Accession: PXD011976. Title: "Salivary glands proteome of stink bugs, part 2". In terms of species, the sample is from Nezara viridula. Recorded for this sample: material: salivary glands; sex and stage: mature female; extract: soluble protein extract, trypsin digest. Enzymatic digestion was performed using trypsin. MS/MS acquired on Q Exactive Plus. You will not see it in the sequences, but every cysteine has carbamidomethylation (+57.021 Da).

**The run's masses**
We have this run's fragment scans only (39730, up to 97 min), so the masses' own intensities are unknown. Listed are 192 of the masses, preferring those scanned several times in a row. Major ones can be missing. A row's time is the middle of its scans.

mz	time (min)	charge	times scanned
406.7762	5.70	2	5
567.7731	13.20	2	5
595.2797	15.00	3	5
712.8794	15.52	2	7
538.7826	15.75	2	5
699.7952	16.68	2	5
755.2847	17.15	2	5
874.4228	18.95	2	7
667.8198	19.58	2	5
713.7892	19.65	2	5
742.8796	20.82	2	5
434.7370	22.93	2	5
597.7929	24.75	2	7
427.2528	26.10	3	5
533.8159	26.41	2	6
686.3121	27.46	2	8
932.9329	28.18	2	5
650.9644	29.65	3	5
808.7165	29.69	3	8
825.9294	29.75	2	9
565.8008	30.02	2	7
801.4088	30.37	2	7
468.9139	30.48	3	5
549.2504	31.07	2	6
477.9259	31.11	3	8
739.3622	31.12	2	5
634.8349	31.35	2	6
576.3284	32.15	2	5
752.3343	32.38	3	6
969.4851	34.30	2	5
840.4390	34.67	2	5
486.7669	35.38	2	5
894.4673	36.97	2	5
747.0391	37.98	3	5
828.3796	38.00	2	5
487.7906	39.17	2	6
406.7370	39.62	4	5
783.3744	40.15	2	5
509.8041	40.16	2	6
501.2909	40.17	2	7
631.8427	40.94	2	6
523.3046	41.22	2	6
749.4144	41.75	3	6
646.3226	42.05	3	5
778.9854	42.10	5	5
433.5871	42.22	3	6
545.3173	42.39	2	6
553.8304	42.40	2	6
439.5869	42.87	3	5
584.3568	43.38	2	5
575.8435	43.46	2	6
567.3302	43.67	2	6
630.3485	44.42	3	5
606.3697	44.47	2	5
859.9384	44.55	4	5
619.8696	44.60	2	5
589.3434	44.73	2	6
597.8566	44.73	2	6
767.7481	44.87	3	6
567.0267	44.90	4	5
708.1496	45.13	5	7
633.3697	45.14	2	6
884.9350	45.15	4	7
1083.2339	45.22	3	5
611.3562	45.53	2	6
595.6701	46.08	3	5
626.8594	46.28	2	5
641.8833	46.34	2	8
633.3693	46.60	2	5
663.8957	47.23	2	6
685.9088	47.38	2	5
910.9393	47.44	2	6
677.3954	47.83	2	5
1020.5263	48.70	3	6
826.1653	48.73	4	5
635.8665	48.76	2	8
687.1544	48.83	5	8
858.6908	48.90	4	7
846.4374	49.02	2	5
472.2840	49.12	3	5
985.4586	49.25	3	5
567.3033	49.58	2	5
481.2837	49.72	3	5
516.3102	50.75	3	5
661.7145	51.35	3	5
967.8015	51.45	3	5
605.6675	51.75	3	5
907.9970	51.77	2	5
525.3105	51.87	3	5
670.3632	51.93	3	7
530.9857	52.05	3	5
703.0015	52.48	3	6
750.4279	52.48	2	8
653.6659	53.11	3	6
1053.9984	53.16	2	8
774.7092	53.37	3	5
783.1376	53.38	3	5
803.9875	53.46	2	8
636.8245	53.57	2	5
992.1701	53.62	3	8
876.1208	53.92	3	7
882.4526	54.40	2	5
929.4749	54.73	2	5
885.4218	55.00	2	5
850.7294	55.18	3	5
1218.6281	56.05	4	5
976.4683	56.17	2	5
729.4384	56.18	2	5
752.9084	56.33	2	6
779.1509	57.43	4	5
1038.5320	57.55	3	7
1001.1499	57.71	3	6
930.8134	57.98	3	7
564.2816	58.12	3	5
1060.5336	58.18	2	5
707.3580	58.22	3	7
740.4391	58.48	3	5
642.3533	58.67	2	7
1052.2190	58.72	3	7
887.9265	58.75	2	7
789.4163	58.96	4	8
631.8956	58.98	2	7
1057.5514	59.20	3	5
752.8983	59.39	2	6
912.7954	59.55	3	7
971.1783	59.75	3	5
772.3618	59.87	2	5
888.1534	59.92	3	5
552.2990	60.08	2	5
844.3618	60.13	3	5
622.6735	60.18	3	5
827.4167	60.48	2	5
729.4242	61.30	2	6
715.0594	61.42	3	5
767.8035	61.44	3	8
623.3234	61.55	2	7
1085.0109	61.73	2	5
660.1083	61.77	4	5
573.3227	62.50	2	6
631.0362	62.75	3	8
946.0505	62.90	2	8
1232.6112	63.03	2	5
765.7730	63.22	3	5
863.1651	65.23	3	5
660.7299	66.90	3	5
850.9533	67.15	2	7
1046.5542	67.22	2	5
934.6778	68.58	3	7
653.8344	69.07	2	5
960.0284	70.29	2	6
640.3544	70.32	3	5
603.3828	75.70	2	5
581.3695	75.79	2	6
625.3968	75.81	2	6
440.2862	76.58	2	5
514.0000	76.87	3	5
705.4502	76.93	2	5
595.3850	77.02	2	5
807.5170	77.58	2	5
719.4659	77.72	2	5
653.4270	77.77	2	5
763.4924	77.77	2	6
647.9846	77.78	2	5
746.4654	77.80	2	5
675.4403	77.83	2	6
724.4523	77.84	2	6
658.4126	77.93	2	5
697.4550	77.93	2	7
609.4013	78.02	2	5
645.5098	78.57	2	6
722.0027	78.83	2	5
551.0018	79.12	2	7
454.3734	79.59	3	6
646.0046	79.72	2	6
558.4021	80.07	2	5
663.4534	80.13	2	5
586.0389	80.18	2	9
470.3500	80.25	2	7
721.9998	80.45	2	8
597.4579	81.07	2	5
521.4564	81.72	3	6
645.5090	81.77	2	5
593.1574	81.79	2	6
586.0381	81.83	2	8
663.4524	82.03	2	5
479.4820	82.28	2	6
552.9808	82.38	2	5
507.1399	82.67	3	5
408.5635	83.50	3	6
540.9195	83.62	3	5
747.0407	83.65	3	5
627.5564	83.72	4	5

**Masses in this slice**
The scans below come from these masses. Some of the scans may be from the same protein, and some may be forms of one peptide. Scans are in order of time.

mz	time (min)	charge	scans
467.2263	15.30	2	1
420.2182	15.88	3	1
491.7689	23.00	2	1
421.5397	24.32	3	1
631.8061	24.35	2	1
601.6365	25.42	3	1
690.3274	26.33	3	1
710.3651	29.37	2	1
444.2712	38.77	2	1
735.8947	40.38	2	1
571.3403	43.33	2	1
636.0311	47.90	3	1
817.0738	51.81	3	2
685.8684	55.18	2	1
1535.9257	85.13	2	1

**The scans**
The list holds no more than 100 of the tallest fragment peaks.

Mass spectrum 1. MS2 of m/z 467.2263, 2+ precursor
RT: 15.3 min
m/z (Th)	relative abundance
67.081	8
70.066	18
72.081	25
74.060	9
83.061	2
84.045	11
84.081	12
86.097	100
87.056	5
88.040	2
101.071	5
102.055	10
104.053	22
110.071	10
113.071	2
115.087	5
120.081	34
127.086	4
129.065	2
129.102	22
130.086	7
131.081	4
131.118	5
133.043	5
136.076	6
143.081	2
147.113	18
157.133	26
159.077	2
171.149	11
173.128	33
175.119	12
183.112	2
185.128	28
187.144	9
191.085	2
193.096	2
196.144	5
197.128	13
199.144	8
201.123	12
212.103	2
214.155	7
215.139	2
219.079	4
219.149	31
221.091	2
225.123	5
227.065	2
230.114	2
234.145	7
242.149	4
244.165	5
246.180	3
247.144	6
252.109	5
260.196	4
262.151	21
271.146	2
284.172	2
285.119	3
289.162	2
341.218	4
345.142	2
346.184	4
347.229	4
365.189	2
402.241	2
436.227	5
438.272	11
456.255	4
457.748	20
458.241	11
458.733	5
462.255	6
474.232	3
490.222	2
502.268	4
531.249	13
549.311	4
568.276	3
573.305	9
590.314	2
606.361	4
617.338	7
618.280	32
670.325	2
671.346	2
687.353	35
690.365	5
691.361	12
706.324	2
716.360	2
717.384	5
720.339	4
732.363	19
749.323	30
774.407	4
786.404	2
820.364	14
First choice: IAMSGPDSR
How sure: 0.99
Protein: Alpha-2-macroglobulin receptor-associated protein (NEZAVI_LOCUS9666, A0A9P0HDL6)
Fragment matches: imm(L/I) 86.097; y6 618.280; y7 749.323; b2 185.128; a2 157.133; imm(M) 104.053; y2 262.151; imm(P) 70.066; y8 820.364; y5 531.249; y1 175.119; y4 474.232; imm(D) 88.040
Likely co-fragmented peptide: QITQDLSK, charge 2, m/z 466.76; its peaks: y1 147.113; y2 234.145; b2 242.149; y3 347.229; y4 462.255; y5 590.314; y6 691.361

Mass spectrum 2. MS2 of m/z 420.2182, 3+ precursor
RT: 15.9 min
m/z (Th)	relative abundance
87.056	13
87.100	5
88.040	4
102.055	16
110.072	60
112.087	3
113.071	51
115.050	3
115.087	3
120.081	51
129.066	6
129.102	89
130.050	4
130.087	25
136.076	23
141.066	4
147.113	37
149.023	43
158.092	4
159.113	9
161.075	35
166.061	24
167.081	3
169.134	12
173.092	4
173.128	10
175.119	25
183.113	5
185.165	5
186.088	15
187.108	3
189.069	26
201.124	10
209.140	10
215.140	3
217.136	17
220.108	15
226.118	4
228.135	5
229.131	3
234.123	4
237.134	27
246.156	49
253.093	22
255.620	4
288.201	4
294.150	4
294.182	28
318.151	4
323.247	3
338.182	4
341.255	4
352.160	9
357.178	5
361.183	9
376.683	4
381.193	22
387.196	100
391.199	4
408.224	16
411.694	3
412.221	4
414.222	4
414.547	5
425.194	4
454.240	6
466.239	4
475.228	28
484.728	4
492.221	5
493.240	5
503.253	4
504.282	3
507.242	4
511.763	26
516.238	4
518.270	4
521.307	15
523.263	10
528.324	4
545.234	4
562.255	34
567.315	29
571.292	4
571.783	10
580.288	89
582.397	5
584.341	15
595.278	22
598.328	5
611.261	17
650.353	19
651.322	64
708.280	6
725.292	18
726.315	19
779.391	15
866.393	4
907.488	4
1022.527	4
First choice: VHDKEELNFK
How sure: 0.99
Protein: Alpha-2-macroglobulin receptor-associated protein (NEZAVI_LOCUS9666, A0A9P0HDL6)
Fragment matches: y9^3+ 387.196; y1-H2O 129.102; y9^2+ 580.288; imm(H) 110.072; imm(F) 120.081; y1 147.113; y2 294.182; b2 237.134; y8^2+ 511.763; y1-NH3 130.087; y6-H2O^2+ 381.193; y5 650.353; imm(E) 102.055; y3 408.224; y6 779.391; y4 521.307; imm(N) 87.056; y9-NH3^2+ 571.783; a2 209.140; b3 352.160; y7^2+ 454.240; internal-ELN 357.178; precursor-NH3^3+ 414.547; imm(D) 88.040; y9-H2O^2+ 571.292; y3-NH3 391.199; y7 907.488; y8-NH3^2+ 503.253; precursor-H2O^3+ 414.222; y8 1022.527; y4-NH3 504.282

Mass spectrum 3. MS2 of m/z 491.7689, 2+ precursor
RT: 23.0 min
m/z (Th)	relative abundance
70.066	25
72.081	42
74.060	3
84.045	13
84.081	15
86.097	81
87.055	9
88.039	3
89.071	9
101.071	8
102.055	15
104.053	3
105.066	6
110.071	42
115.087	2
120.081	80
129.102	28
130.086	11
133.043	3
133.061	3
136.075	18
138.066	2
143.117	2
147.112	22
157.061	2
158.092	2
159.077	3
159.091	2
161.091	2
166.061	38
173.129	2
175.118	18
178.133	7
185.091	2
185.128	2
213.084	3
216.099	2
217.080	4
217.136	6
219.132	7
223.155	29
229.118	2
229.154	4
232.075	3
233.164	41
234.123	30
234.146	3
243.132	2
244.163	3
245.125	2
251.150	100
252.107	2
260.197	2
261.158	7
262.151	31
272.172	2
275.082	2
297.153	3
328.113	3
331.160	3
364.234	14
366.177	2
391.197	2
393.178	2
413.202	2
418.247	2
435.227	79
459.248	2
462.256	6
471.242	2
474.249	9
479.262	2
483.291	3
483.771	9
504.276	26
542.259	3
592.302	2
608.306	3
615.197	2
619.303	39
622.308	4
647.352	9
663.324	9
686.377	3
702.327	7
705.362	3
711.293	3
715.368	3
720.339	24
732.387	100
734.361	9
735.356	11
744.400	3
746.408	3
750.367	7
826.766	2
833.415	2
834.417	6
First choice: LHLDIESR
How sure: 0.99
Protein: Alpha-2-macroglobulin receptor-associated protein (NEZAVI_LOCUS9666, A0A9P0HDL6)
Fragment matches: b2 251.150; y6 732.387; imm(L/I) 86.097; y7^2+ 435.227; imm(H) 110.071; y5 619.303; y2 262.151; a2 223.155; y4 504.276; y1 175.118; imm(E) 102.055; b3 364.234; imm(E-H2O) 84.045; internal-ES 217.080; imm(D) 88.039; y1-NH3 158.092; b4 479.262; internal-LD 229.118; internal-LDIE 471.242; y3 391.197; y2-NH3 245.125; internal-HLD 366.177; internal-IE 243.132

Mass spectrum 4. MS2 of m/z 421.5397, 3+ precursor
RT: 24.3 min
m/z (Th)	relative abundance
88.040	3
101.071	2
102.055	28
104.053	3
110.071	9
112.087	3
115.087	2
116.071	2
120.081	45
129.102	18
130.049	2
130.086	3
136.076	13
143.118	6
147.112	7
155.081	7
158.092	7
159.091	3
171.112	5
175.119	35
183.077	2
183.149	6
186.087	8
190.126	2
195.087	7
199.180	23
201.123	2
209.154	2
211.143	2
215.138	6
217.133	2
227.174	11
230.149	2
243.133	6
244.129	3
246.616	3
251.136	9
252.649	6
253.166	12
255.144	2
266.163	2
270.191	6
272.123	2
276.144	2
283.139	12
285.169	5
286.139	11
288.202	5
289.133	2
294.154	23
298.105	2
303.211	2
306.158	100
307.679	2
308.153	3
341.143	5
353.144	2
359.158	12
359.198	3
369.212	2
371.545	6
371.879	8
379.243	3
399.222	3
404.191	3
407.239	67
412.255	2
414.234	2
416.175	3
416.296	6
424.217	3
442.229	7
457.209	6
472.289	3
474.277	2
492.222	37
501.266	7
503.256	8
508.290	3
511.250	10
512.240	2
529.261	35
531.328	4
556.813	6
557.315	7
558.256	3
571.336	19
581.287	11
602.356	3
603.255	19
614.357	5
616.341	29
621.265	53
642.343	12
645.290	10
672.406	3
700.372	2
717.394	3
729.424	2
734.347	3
First choice: DKDGLLEADMR
How sure: 0.99
Protein: Alpha-2-macroglobulin receptor-associated protein (NEZAVI_LOCUS9666, A0A9P0HDL6)
Fragment matches: y2 306.158; y5 621.265; y4 492.222; b5 529.261; y1 175.119; imm(E) 102.055; y5-H2O 603.255; b3 359.158; b6 642.343; internal-DGL 286.139; b5-H2O 511.250; y1-NH3 158.092; a5 501.266; b3-H2O 341.143; b2 244.129; b4 416.175; y7^2+ 424.217; a1 88.040; y6 734.347; internal-DGLL 399.222; y4^2+ 246.616; imm(R-NH3) 112.087; imm(M) 104.053; y2-NH3 289.133; internal-KDGL 414.234

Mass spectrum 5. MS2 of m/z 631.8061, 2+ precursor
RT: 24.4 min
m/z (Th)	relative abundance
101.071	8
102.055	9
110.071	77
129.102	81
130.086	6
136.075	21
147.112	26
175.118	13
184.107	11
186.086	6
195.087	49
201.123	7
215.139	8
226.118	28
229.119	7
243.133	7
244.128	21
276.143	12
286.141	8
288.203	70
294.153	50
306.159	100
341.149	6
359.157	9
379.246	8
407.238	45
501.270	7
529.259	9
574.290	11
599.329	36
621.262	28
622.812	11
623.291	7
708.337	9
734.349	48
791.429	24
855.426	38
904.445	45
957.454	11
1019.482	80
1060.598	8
The same neutral mass as scan 4, at another charge and at about the same time. Recurring here: that scan's b2, b3, b5, y1, y2, y5 and y6.
First choice: DKDGLLEADMR
How sure: 0.99
Protein: Alpha-2-macroglobulin receptor-associated protein (NEZAVI_LOCUS9666, A0A9P0HDL6)
Fragment matches: y2 306.159; y9 1019.482; y6 734.349; y8 904.445; b2-H2O 226.118; y5 621.262; b2 244.128; y1 175.118; b9 957.454; y10^2+ 574.290; b3 359.157; imm(E) 102.055; b5 529.259; internal-LE-CO 215.139; internal-DGL 286.141; internal-LE 243.133; precursor-NH3^2+ 623.291; b3-H2O 341.149

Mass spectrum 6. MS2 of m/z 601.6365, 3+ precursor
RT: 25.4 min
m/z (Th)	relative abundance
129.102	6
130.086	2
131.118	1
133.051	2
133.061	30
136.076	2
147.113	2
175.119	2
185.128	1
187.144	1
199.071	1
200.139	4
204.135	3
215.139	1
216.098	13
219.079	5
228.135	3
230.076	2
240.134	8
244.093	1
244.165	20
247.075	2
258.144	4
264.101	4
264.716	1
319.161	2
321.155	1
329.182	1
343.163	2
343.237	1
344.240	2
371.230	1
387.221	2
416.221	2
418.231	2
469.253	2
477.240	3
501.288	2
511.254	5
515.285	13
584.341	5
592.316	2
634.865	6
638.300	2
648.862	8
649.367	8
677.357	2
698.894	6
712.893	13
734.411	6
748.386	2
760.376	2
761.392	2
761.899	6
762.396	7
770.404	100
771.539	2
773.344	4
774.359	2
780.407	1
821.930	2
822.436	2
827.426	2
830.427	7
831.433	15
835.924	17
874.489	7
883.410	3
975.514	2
First choice: RPTNYQLRPGLQDMN
How sure: 0.99
Protein: Pentatricopeptide repeat-containing protein 2, mitochondrial (NEZAVI_LOCUS4464, A0A9P0H1H4)
Fragment matches: b13^2+ 770.404; y1 133.061; b14^2+ 835.924; internal-TN 216.098; b12^2+ 712.893; b8^2+ 515.285; b11^2+ iso1 649.367; b11^2+ 648.862; b13-NH3^2+ iso1 762.396; b13-NH3^2+ 761.899; internal-PGLQD 511.254; y2 264.101; y2-NH3 247.075; b10^2+ 592.316; imm(Y) 136.076; b6 760.376; b13-H2O^2+ 761.392; b4 469.253; internal-QD 244.093

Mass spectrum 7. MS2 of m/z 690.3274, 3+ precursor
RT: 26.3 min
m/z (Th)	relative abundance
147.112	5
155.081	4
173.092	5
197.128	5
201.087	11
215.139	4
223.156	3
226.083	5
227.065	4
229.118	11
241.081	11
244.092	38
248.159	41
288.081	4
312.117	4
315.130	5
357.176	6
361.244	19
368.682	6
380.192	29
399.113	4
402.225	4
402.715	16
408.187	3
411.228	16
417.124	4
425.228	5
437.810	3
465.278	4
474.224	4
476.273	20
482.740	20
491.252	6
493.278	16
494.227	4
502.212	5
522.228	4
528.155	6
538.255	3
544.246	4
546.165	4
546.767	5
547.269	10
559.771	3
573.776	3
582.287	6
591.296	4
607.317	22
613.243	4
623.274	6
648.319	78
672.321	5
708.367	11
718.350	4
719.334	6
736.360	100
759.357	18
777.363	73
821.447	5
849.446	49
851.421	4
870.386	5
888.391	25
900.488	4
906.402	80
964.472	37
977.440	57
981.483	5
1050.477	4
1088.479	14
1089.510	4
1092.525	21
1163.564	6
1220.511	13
First choice: LEHLNEIDQAEEGDDITK
How sure: 0.99
Protein: Alpha-2-macroglobulin receptor-associated protein (NEZAVI_LOCUS9666, A0A9P0HDL6)
Fragment matches: b6 736.360; y8 906.402; y6 648.319; y7 777.363; y9 977.440; b7 849.446; y2 248.159; internal-NE 244.092; b8 964.472; b3 380.192; y8-H2O 888.391; b5 607.317; b9 1092.525; y4 476.273; b8^2+ 482.740; y3 361.244; y7-H2O 759.357; b4 493.278; y10-NH3 1088.479; y11 1220.511; internal-AE 201.087; internal-ID 229.118; a6 708.367; b10 1163.564; b6^2+ 368.682; b6-NH3 719.334; b10^2+ 582.287; internal-LNE 357.176; internal-DQA 315.130; y1 147.112; internal-NE-H2O 226.083; a7 821.447; b9^2+ 546.767; b7^2+ 425.228; internal-AE-CO 173.092; internal-GDD 288.081; a4 465.278; internal-EGDD 417.124; y10-H2O^2+ 544.246; b6-H2O 718.350; a2 215.139; b8-NH3^2+ 474.224; y5 591.296; b10-NH3^2+ 573.776; b9-NH3^2+ 538.255

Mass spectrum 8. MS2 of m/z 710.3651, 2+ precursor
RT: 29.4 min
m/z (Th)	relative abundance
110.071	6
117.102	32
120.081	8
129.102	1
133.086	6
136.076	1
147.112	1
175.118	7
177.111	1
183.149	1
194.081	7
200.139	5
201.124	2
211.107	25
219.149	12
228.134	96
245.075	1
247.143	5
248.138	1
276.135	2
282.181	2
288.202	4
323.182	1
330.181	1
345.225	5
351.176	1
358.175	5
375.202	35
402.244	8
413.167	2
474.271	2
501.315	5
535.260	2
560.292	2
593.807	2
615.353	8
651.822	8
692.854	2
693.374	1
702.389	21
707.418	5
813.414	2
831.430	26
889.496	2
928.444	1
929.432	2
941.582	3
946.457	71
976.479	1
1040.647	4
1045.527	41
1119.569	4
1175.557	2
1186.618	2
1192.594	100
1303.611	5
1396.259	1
First choice: VQFVDESNVNIR
How sure: 0.99
Protein: Alpha-2-macroglobulin receptor-associated protein (NEZAVI_LOCUS9666, A0A9P0HDL6)
Fragment matches: y10 1192.594; b2 228.134; y8 946.457; y9 1045.527; b3 375.202; y7 831.430; b2-NH3 211.107; y6 702.389; internal-FV-CO 219.149; y5 615.353; y11-H2O^2+ 651.822; imm(F) 120.081; y3 402.244; y1 175.118; b3-NH3 358.175; internal-FV 247.143; a2 200.139; y4 501.315; y2 288.202; y7-H2O 813.414; y10-NH3 1175.557; y8-NH3 929.432; b4 474.271; internal-QF 276.135; y8-H2O 928.444; internal-DE 245.075; internal-QF-CO 248.138

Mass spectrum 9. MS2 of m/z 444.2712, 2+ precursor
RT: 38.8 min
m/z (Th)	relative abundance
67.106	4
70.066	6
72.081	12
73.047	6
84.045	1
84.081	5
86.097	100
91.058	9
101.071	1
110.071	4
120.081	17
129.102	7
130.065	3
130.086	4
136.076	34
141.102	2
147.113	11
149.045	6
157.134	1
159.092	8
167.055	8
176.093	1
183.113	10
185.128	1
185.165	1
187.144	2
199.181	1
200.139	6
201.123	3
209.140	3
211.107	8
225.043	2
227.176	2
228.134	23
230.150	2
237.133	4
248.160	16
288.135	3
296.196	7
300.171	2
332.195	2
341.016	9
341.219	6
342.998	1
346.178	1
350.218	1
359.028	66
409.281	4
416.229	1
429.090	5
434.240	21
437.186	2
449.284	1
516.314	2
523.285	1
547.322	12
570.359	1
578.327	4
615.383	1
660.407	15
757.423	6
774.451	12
First choice: LNLLWTK
How sure: 0.99
Protein: Alpha-2-macroglobulin receptor-associated protein (NEZAVI_LOCUS9666, A0A9P0HDL6)
Fragment matches: imm(L/I) 86.097; b2 228.134; y3 434.240; y2 248.160; y5 660.407; y4 547.322; y6 774.451; y1 147.113; b2-NH3 211.107; imm(W) 159.092; y1-H2O 129.102; b3 341.219; y6-NH3 757.423; a2 200.139; imm(K-NH3) 84.081; y1-NH3 130.086; internal-WT 288.135; y2-H2O 230.150; internal-LW 300.171; internal-LL 227.176; internal-LL-CO 199.181; y3-H2O 416.229

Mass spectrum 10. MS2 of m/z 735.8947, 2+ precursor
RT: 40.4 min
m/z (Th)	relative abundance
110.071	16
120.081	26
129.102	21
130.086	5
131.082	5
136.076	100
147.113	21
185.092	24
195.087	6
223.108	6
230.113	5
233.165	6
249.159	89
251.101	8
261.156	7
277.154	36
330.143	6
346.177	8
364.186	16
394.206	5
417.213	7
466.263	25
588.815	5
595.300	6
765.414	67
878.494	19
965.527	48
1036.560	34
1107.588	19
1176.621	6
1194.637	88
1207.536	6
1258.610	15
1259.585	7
First choice: LYSAASLGLEGYVK
How sure: 0.99
Protein: Pentatricopeptide repeat-containing protein 2, mitochondrial (NEZAVI_LOCUS4464, A0A9P0H1H4)
Fragment matches: imm(Y) 136.076; a2 249.159; y12 1194.637; y7 765.414; y9 965.527; b2 277.154; y10 1036.560; y4 466.263; y1-H2O 129.102; y1 147.113; y11 1107.588; y8 878.494; b3 364.186; b3-H2O 346.177; internal-YS 251.101; b4-H2O 417.213; internal-YS-CO 223.108; y5 595.300; y12-H2O 1176.621; y12-H2O^2+ 588.815; internal-SAA 230.113; y1-NH3 130.086

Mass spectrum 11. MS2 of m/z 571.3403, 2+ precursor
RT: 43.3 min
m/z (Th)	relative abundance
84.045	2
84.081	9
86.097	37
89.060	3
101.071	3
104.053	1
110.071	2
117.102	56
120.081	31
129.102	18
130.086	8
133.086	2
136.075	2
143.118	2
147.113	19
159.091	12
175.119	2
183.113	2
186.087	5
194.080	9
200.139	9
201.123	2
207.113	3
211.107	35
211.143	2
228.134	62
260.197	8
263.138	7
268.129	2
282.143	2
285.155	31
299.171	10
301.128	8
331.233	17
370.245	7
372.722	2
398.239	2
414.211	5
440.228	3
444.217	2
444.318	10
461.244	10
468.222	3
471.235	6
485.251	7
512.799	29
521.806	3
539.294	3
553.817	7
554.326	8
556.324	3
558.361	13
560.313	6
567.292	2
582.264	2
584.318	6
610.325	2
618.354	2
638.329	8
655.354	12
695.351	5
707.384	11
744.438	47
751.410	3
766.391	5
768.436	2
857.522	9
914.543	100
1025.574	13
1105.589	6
First choice: VQGLWNIAIK
How sure: 0.99
Protein: Alpha-2-macroglobulin receptor-associated protein (NEZAVI_LOCUS9666, A0A9P0HDL6)
Fragment matches: y8 914.543; b2 228.134; y6 744.438; imm(L/I) 86.097; b2-NH3 211.107; b3 285.155; y1 147.113; y1-H2O 129.102; y3 331.233; y5 558.361; y9-NH3 1025.574; imm(W) 159.091; y4 444.318; internal-QGL 299.171; a2 200.139; imm(K-NH3) 84.081; y7 857.522; y2 260.197; y1-NH3 130.086; internal-WN 301.128; a4 370.245; internal-QGLW 485.251; internal-GLWN 471.235; b5 584.318; internal-QG 186.087; internal-LWN 414.211; y9^2+ 521.806; a5 556.324; imm(Q) 101.071; b3-NH3 268.129; b5-NH3 567.292; y6^2+ 372.722; imm(Q-NH3) 84.045; b4 398.239

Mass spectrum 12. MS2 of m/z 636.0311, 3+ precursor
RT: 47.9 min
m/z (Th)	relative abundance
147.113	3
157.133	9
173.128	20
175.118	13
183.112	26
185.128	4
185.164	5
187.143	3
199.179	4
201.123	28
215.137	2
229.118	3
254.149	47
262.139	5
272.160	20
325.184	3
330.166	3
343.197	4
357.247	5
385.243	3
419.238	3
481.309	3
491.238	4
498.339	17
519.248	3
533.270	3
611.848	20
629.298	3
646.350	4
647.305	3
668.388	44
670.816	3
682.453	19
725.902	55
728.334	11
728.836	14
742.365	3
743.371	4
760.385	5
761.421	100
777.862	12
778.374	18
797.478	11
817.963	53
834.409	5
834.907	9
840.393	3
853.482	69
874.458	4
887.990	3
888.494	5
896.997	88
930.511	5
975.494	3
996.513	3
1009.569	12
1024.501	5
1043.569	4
First choice: ISALADLGRPDDAIPLLR
How sure: 0.99
Protein: Pentatricopeptide repeat-containing protein 2, mitochondrial (NEZAVI_LOCUS4464, A0A9P0H1H4)
Fragment matches: y14^2+ 761.421; y17^2+ 896.997; y16^2+ 853.482; y13^2+ 725.902; y15^2+ 817.963; b3-H2O 254.149; y12^2+ 668.388; b2 201.123; b2-H2O 183.112; y11^2+ 611.848; b3 272.160; a2 173.128; y6 682.453; y4 498.339; y1 175.118; y9 1009.569; y7 797.478; internal-AL-CO 157.133; a4 357.247; y17-H2O^2+ iso1 888.494; internal-AL 185.128; internal-SALA 343.197; y17-H2O^2+ 887.990; internal-DL 229.118; b4 385.243; y4-NH3 481.309

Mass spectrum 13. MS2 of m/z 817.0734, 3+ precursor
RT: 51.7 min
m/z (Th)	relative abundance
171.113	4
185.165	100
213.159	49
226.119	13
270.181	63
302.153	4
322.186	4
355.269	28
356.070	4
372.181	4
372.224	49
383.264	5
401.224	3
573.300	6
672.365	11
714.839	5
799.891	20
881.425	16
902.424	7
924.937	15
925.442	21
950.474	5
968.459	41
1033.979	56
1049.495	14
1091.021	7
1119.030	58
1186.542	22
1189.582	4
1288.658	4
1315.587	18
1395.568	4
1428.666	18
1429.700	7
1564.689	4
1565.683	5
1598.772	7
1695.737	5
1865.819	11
First choice: LVGIMSSYGLLEHFDDVSNPQK
How sure: 0.99
Protein: Alpha-2-macroglobulin receptor-associated protein (NEZAVI_LOCUS9666, A0A9P0HDL6)
Fragment matches: a2 185.165; b3 270.181; y20^2+ 1119.030; y18^2+ 1033.979; b2 213.159; y3 372.224; y17^2+ 968.459; a4 355.269; y10 1186.542; y16^2+ iso1 925.442; y14^2+ 799.891; y11 1315.587; y12 1428.666; y15^2+ 881.425; y16^2+ 924.937; y9 1049.495; internal-PQ 226.119; y6 672.365; y8 902.424; y14 1598.772; y5 573.300; y12^2+ 714.839; b4 383.264; internal-GI 171.113; internal-GIM 302.153

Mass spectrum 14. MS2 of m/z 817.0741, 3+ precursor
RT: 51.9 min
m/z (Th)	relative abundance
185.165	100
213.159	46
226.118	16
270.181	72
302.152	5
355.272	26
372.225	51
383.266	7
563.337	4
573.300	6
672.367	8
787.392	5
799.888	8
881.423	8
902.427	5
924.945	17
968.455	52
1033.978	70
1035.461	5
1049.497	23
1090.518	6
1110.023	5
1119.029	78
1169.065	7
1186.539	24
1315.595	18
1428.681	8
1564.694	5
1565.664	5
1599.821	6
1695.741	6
Same precursor as scan 13 and at about the same time. Recurring here: that scan's y11, y12, y14^2+, y15^2+, y16^2+, y17^2+, y18^2+ and y20^2+.
First choice: LVGIMSSYGLLEHFDDVSNPQK
How sure: 0.99
Protein: Alpha-2-macroglobulin receptor-associated protein (NEZAVI_LOCUS9666, A0A9P0HDL6)
Fragment matches: a2 185.165; y20^2+ 1119.029; b3 270.181; y18^2+ 1033.978; y17^2+ 968.455; y3 372.225; b2 213.159; a4 355.272; y10 1186.539; y9 1049.497; y11 1315.595; y16^2+ 924.945; internal-PQ 226.118; y15^2+ 881.423; y12 1428.681; y14^2+ 799.888; y6 672.367; b4 383.266; y19^2+ 1090.518; y5 573.300; y8 902.427; internal-GIM 302.152; y7 787.392; y20-H2O^2+ 1110.023

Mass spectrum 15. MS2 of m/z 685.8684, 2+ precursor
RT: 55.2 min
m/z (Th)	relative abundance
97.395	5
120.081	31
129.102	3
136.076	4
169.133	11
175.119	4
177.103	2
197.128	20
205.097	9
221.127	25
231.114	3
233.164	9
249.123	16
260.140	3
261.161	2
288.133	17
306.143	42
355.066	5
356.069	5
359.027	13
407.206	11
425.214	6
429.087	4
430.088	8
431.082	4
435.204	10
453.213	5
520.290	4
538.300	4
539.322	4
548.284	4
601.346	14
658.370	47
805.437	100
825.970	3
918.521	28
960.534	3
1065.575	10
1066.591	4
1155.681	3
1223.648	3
First choice: FGTFIFGPVVMR
How sure: 0.99
Protein: Pentatricopeptide repeat-containing protein 2, mitochondrial (NEZAVI_LOCUS4464, A0A9P0H1H4)
Fragment matches: y7 805.437; y6 658.370; b3 306.143; imm(F) 120.081; y8 918.521; internal-TF-CO 221.127; internal-PV 197.128; b3-H2O 288.133; internal-TF 249.123; y5 601.346; internal-PV-CO 169.133; b4-H2O 435.204; b10 1065.575; internal-FI-CO 233.164; b2 205.097; a4 425.214; b4 453.213; b5-H2O 548.284; y1 175.119; y11 1223.648; internal-VM 231.114; a2 177.103; internal-FI 261.161

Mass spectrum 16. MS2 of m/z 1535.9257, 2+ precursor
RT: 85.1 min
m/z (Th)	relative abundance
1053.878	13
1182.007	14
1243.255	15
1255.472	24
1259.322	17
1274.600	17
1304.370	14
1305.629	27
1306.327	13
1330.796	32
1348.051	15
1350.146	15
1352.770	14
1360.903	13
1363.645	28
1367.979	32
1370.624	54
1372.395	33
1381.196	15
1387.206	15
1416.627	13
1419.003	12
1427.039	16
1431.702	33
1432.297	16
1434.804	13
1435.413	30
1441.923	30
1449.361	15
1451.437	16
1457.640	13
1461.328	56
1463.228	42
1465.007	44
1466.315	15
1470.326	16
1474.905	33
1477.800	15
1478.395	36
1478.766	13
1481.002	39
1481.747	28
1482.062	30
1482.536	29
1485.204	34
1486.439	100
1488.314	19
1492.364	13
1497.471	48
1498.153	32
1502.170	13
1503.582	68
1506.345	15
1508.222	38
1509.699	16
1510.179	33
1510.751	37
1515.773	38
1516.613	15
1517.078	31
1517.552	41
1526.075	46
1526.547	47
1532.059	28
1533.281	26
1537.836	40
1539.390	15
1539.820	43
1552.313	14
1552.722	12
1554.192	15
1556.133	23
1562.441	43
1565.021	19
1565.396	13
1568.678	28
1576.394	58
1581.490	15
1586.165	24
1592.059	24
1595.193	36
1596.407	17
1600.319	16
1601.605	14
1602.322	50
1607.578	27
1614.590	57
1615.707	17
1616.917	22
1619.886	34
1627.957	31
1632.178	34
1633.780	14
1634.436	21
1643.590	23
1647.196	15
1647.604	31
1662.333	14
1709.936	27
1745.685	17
First choice: none found

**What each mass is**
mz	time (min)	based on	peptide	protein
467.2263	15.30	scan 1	IAMSGPDSR	Alpha-2-macroglobulin receptor-associated protein (A0A9P0HDL6)
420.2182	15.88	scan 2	VHDKEELNFK	Alpha-2-macroglobulin receptor-associated protein (A0A9P0HDL6)
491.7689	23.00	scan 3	LHLDIESR	Alpha-2-macroglobulin receptor-associated protein (A0A9P0HDL6)
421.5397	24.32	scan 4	DKDGLLEADMR	Alpha-2-macroglobulin receptor-associated protein (A0A9P0HDL6)
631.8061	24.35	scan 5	DKDGLLEADMR	Alpha-2-macroglobulin receptor-associated protein (A0A9P0HDL6)
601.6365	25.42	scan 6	RPTNYQLRPGLQDMN	Pentatricopeptide repeat-containing protein 2, mitochondrial (A0A9P0H1H4)
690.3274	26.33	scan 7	LEHLNEIDQAEEGDDITK	Alpha-2-macroglobulin receptor-associated protein (A0A9P0HDL6)
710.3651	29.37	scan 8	VQFVDESNVNIR	Alpha-2-macroglobulin receptor-associated protein (A0A9P0HDL6)
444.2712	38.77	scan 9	LNLLWTK	Alpha-2-macroglobulin receptor-associated protein (A0A9P0HDL6)
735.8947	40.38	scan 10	LYSAASLGLEGYVK	Pentatricopeptide repeat-containing protein 2, mitochondrial (A0A9P0H1H4)
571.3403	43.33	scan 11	VQGLWNIAIK	Alpha-2-macroglobulin receptor-associated protein (A0A9P0HDL6)
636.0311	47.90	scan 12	ISALADLGRPDDAIPLLR	Pentatricopeptide repeat-containing protein 2, mitochondrial (A0A9P0H1H4)
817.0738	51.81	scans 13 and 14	LVGIMSSYGLLEHFDDVSNPQK	Alpha-2-macroglobulin receptor-associated protein (A0A9P0HDL6)
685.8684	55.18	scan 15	FGTFIFGPVVMR	Pentatricopeptide repeat-containing protein 2, mitochondrial (A0A9P0H1H4)
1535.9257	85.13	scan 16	no label	-

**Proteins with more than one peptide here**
- Scans 1, 2, 3, 4, 5, 7, 8, 9, 11, 13 and 14: 9 peptides of Alpha-2-macroglobulin receptor-associated protein (NEZAVI_LOCUS9666, A0A9P0HDL6). These scans cover residues 43-54, 65-71, 90-99, 107-117, 120-141, 223-240, 266-274, 281-290 and 358-365 of its 373 residues.
- Scans 6, 10, 12 and 15: 4 peptides of Pentatricopeptide repeat-containing protein 2, mitochondrial (NEZAVI_LOCUS4464, A0A9P0H1H4). These scans cover residues 17-30, 100-111, 253-270 and 353-367 of its 367 residues.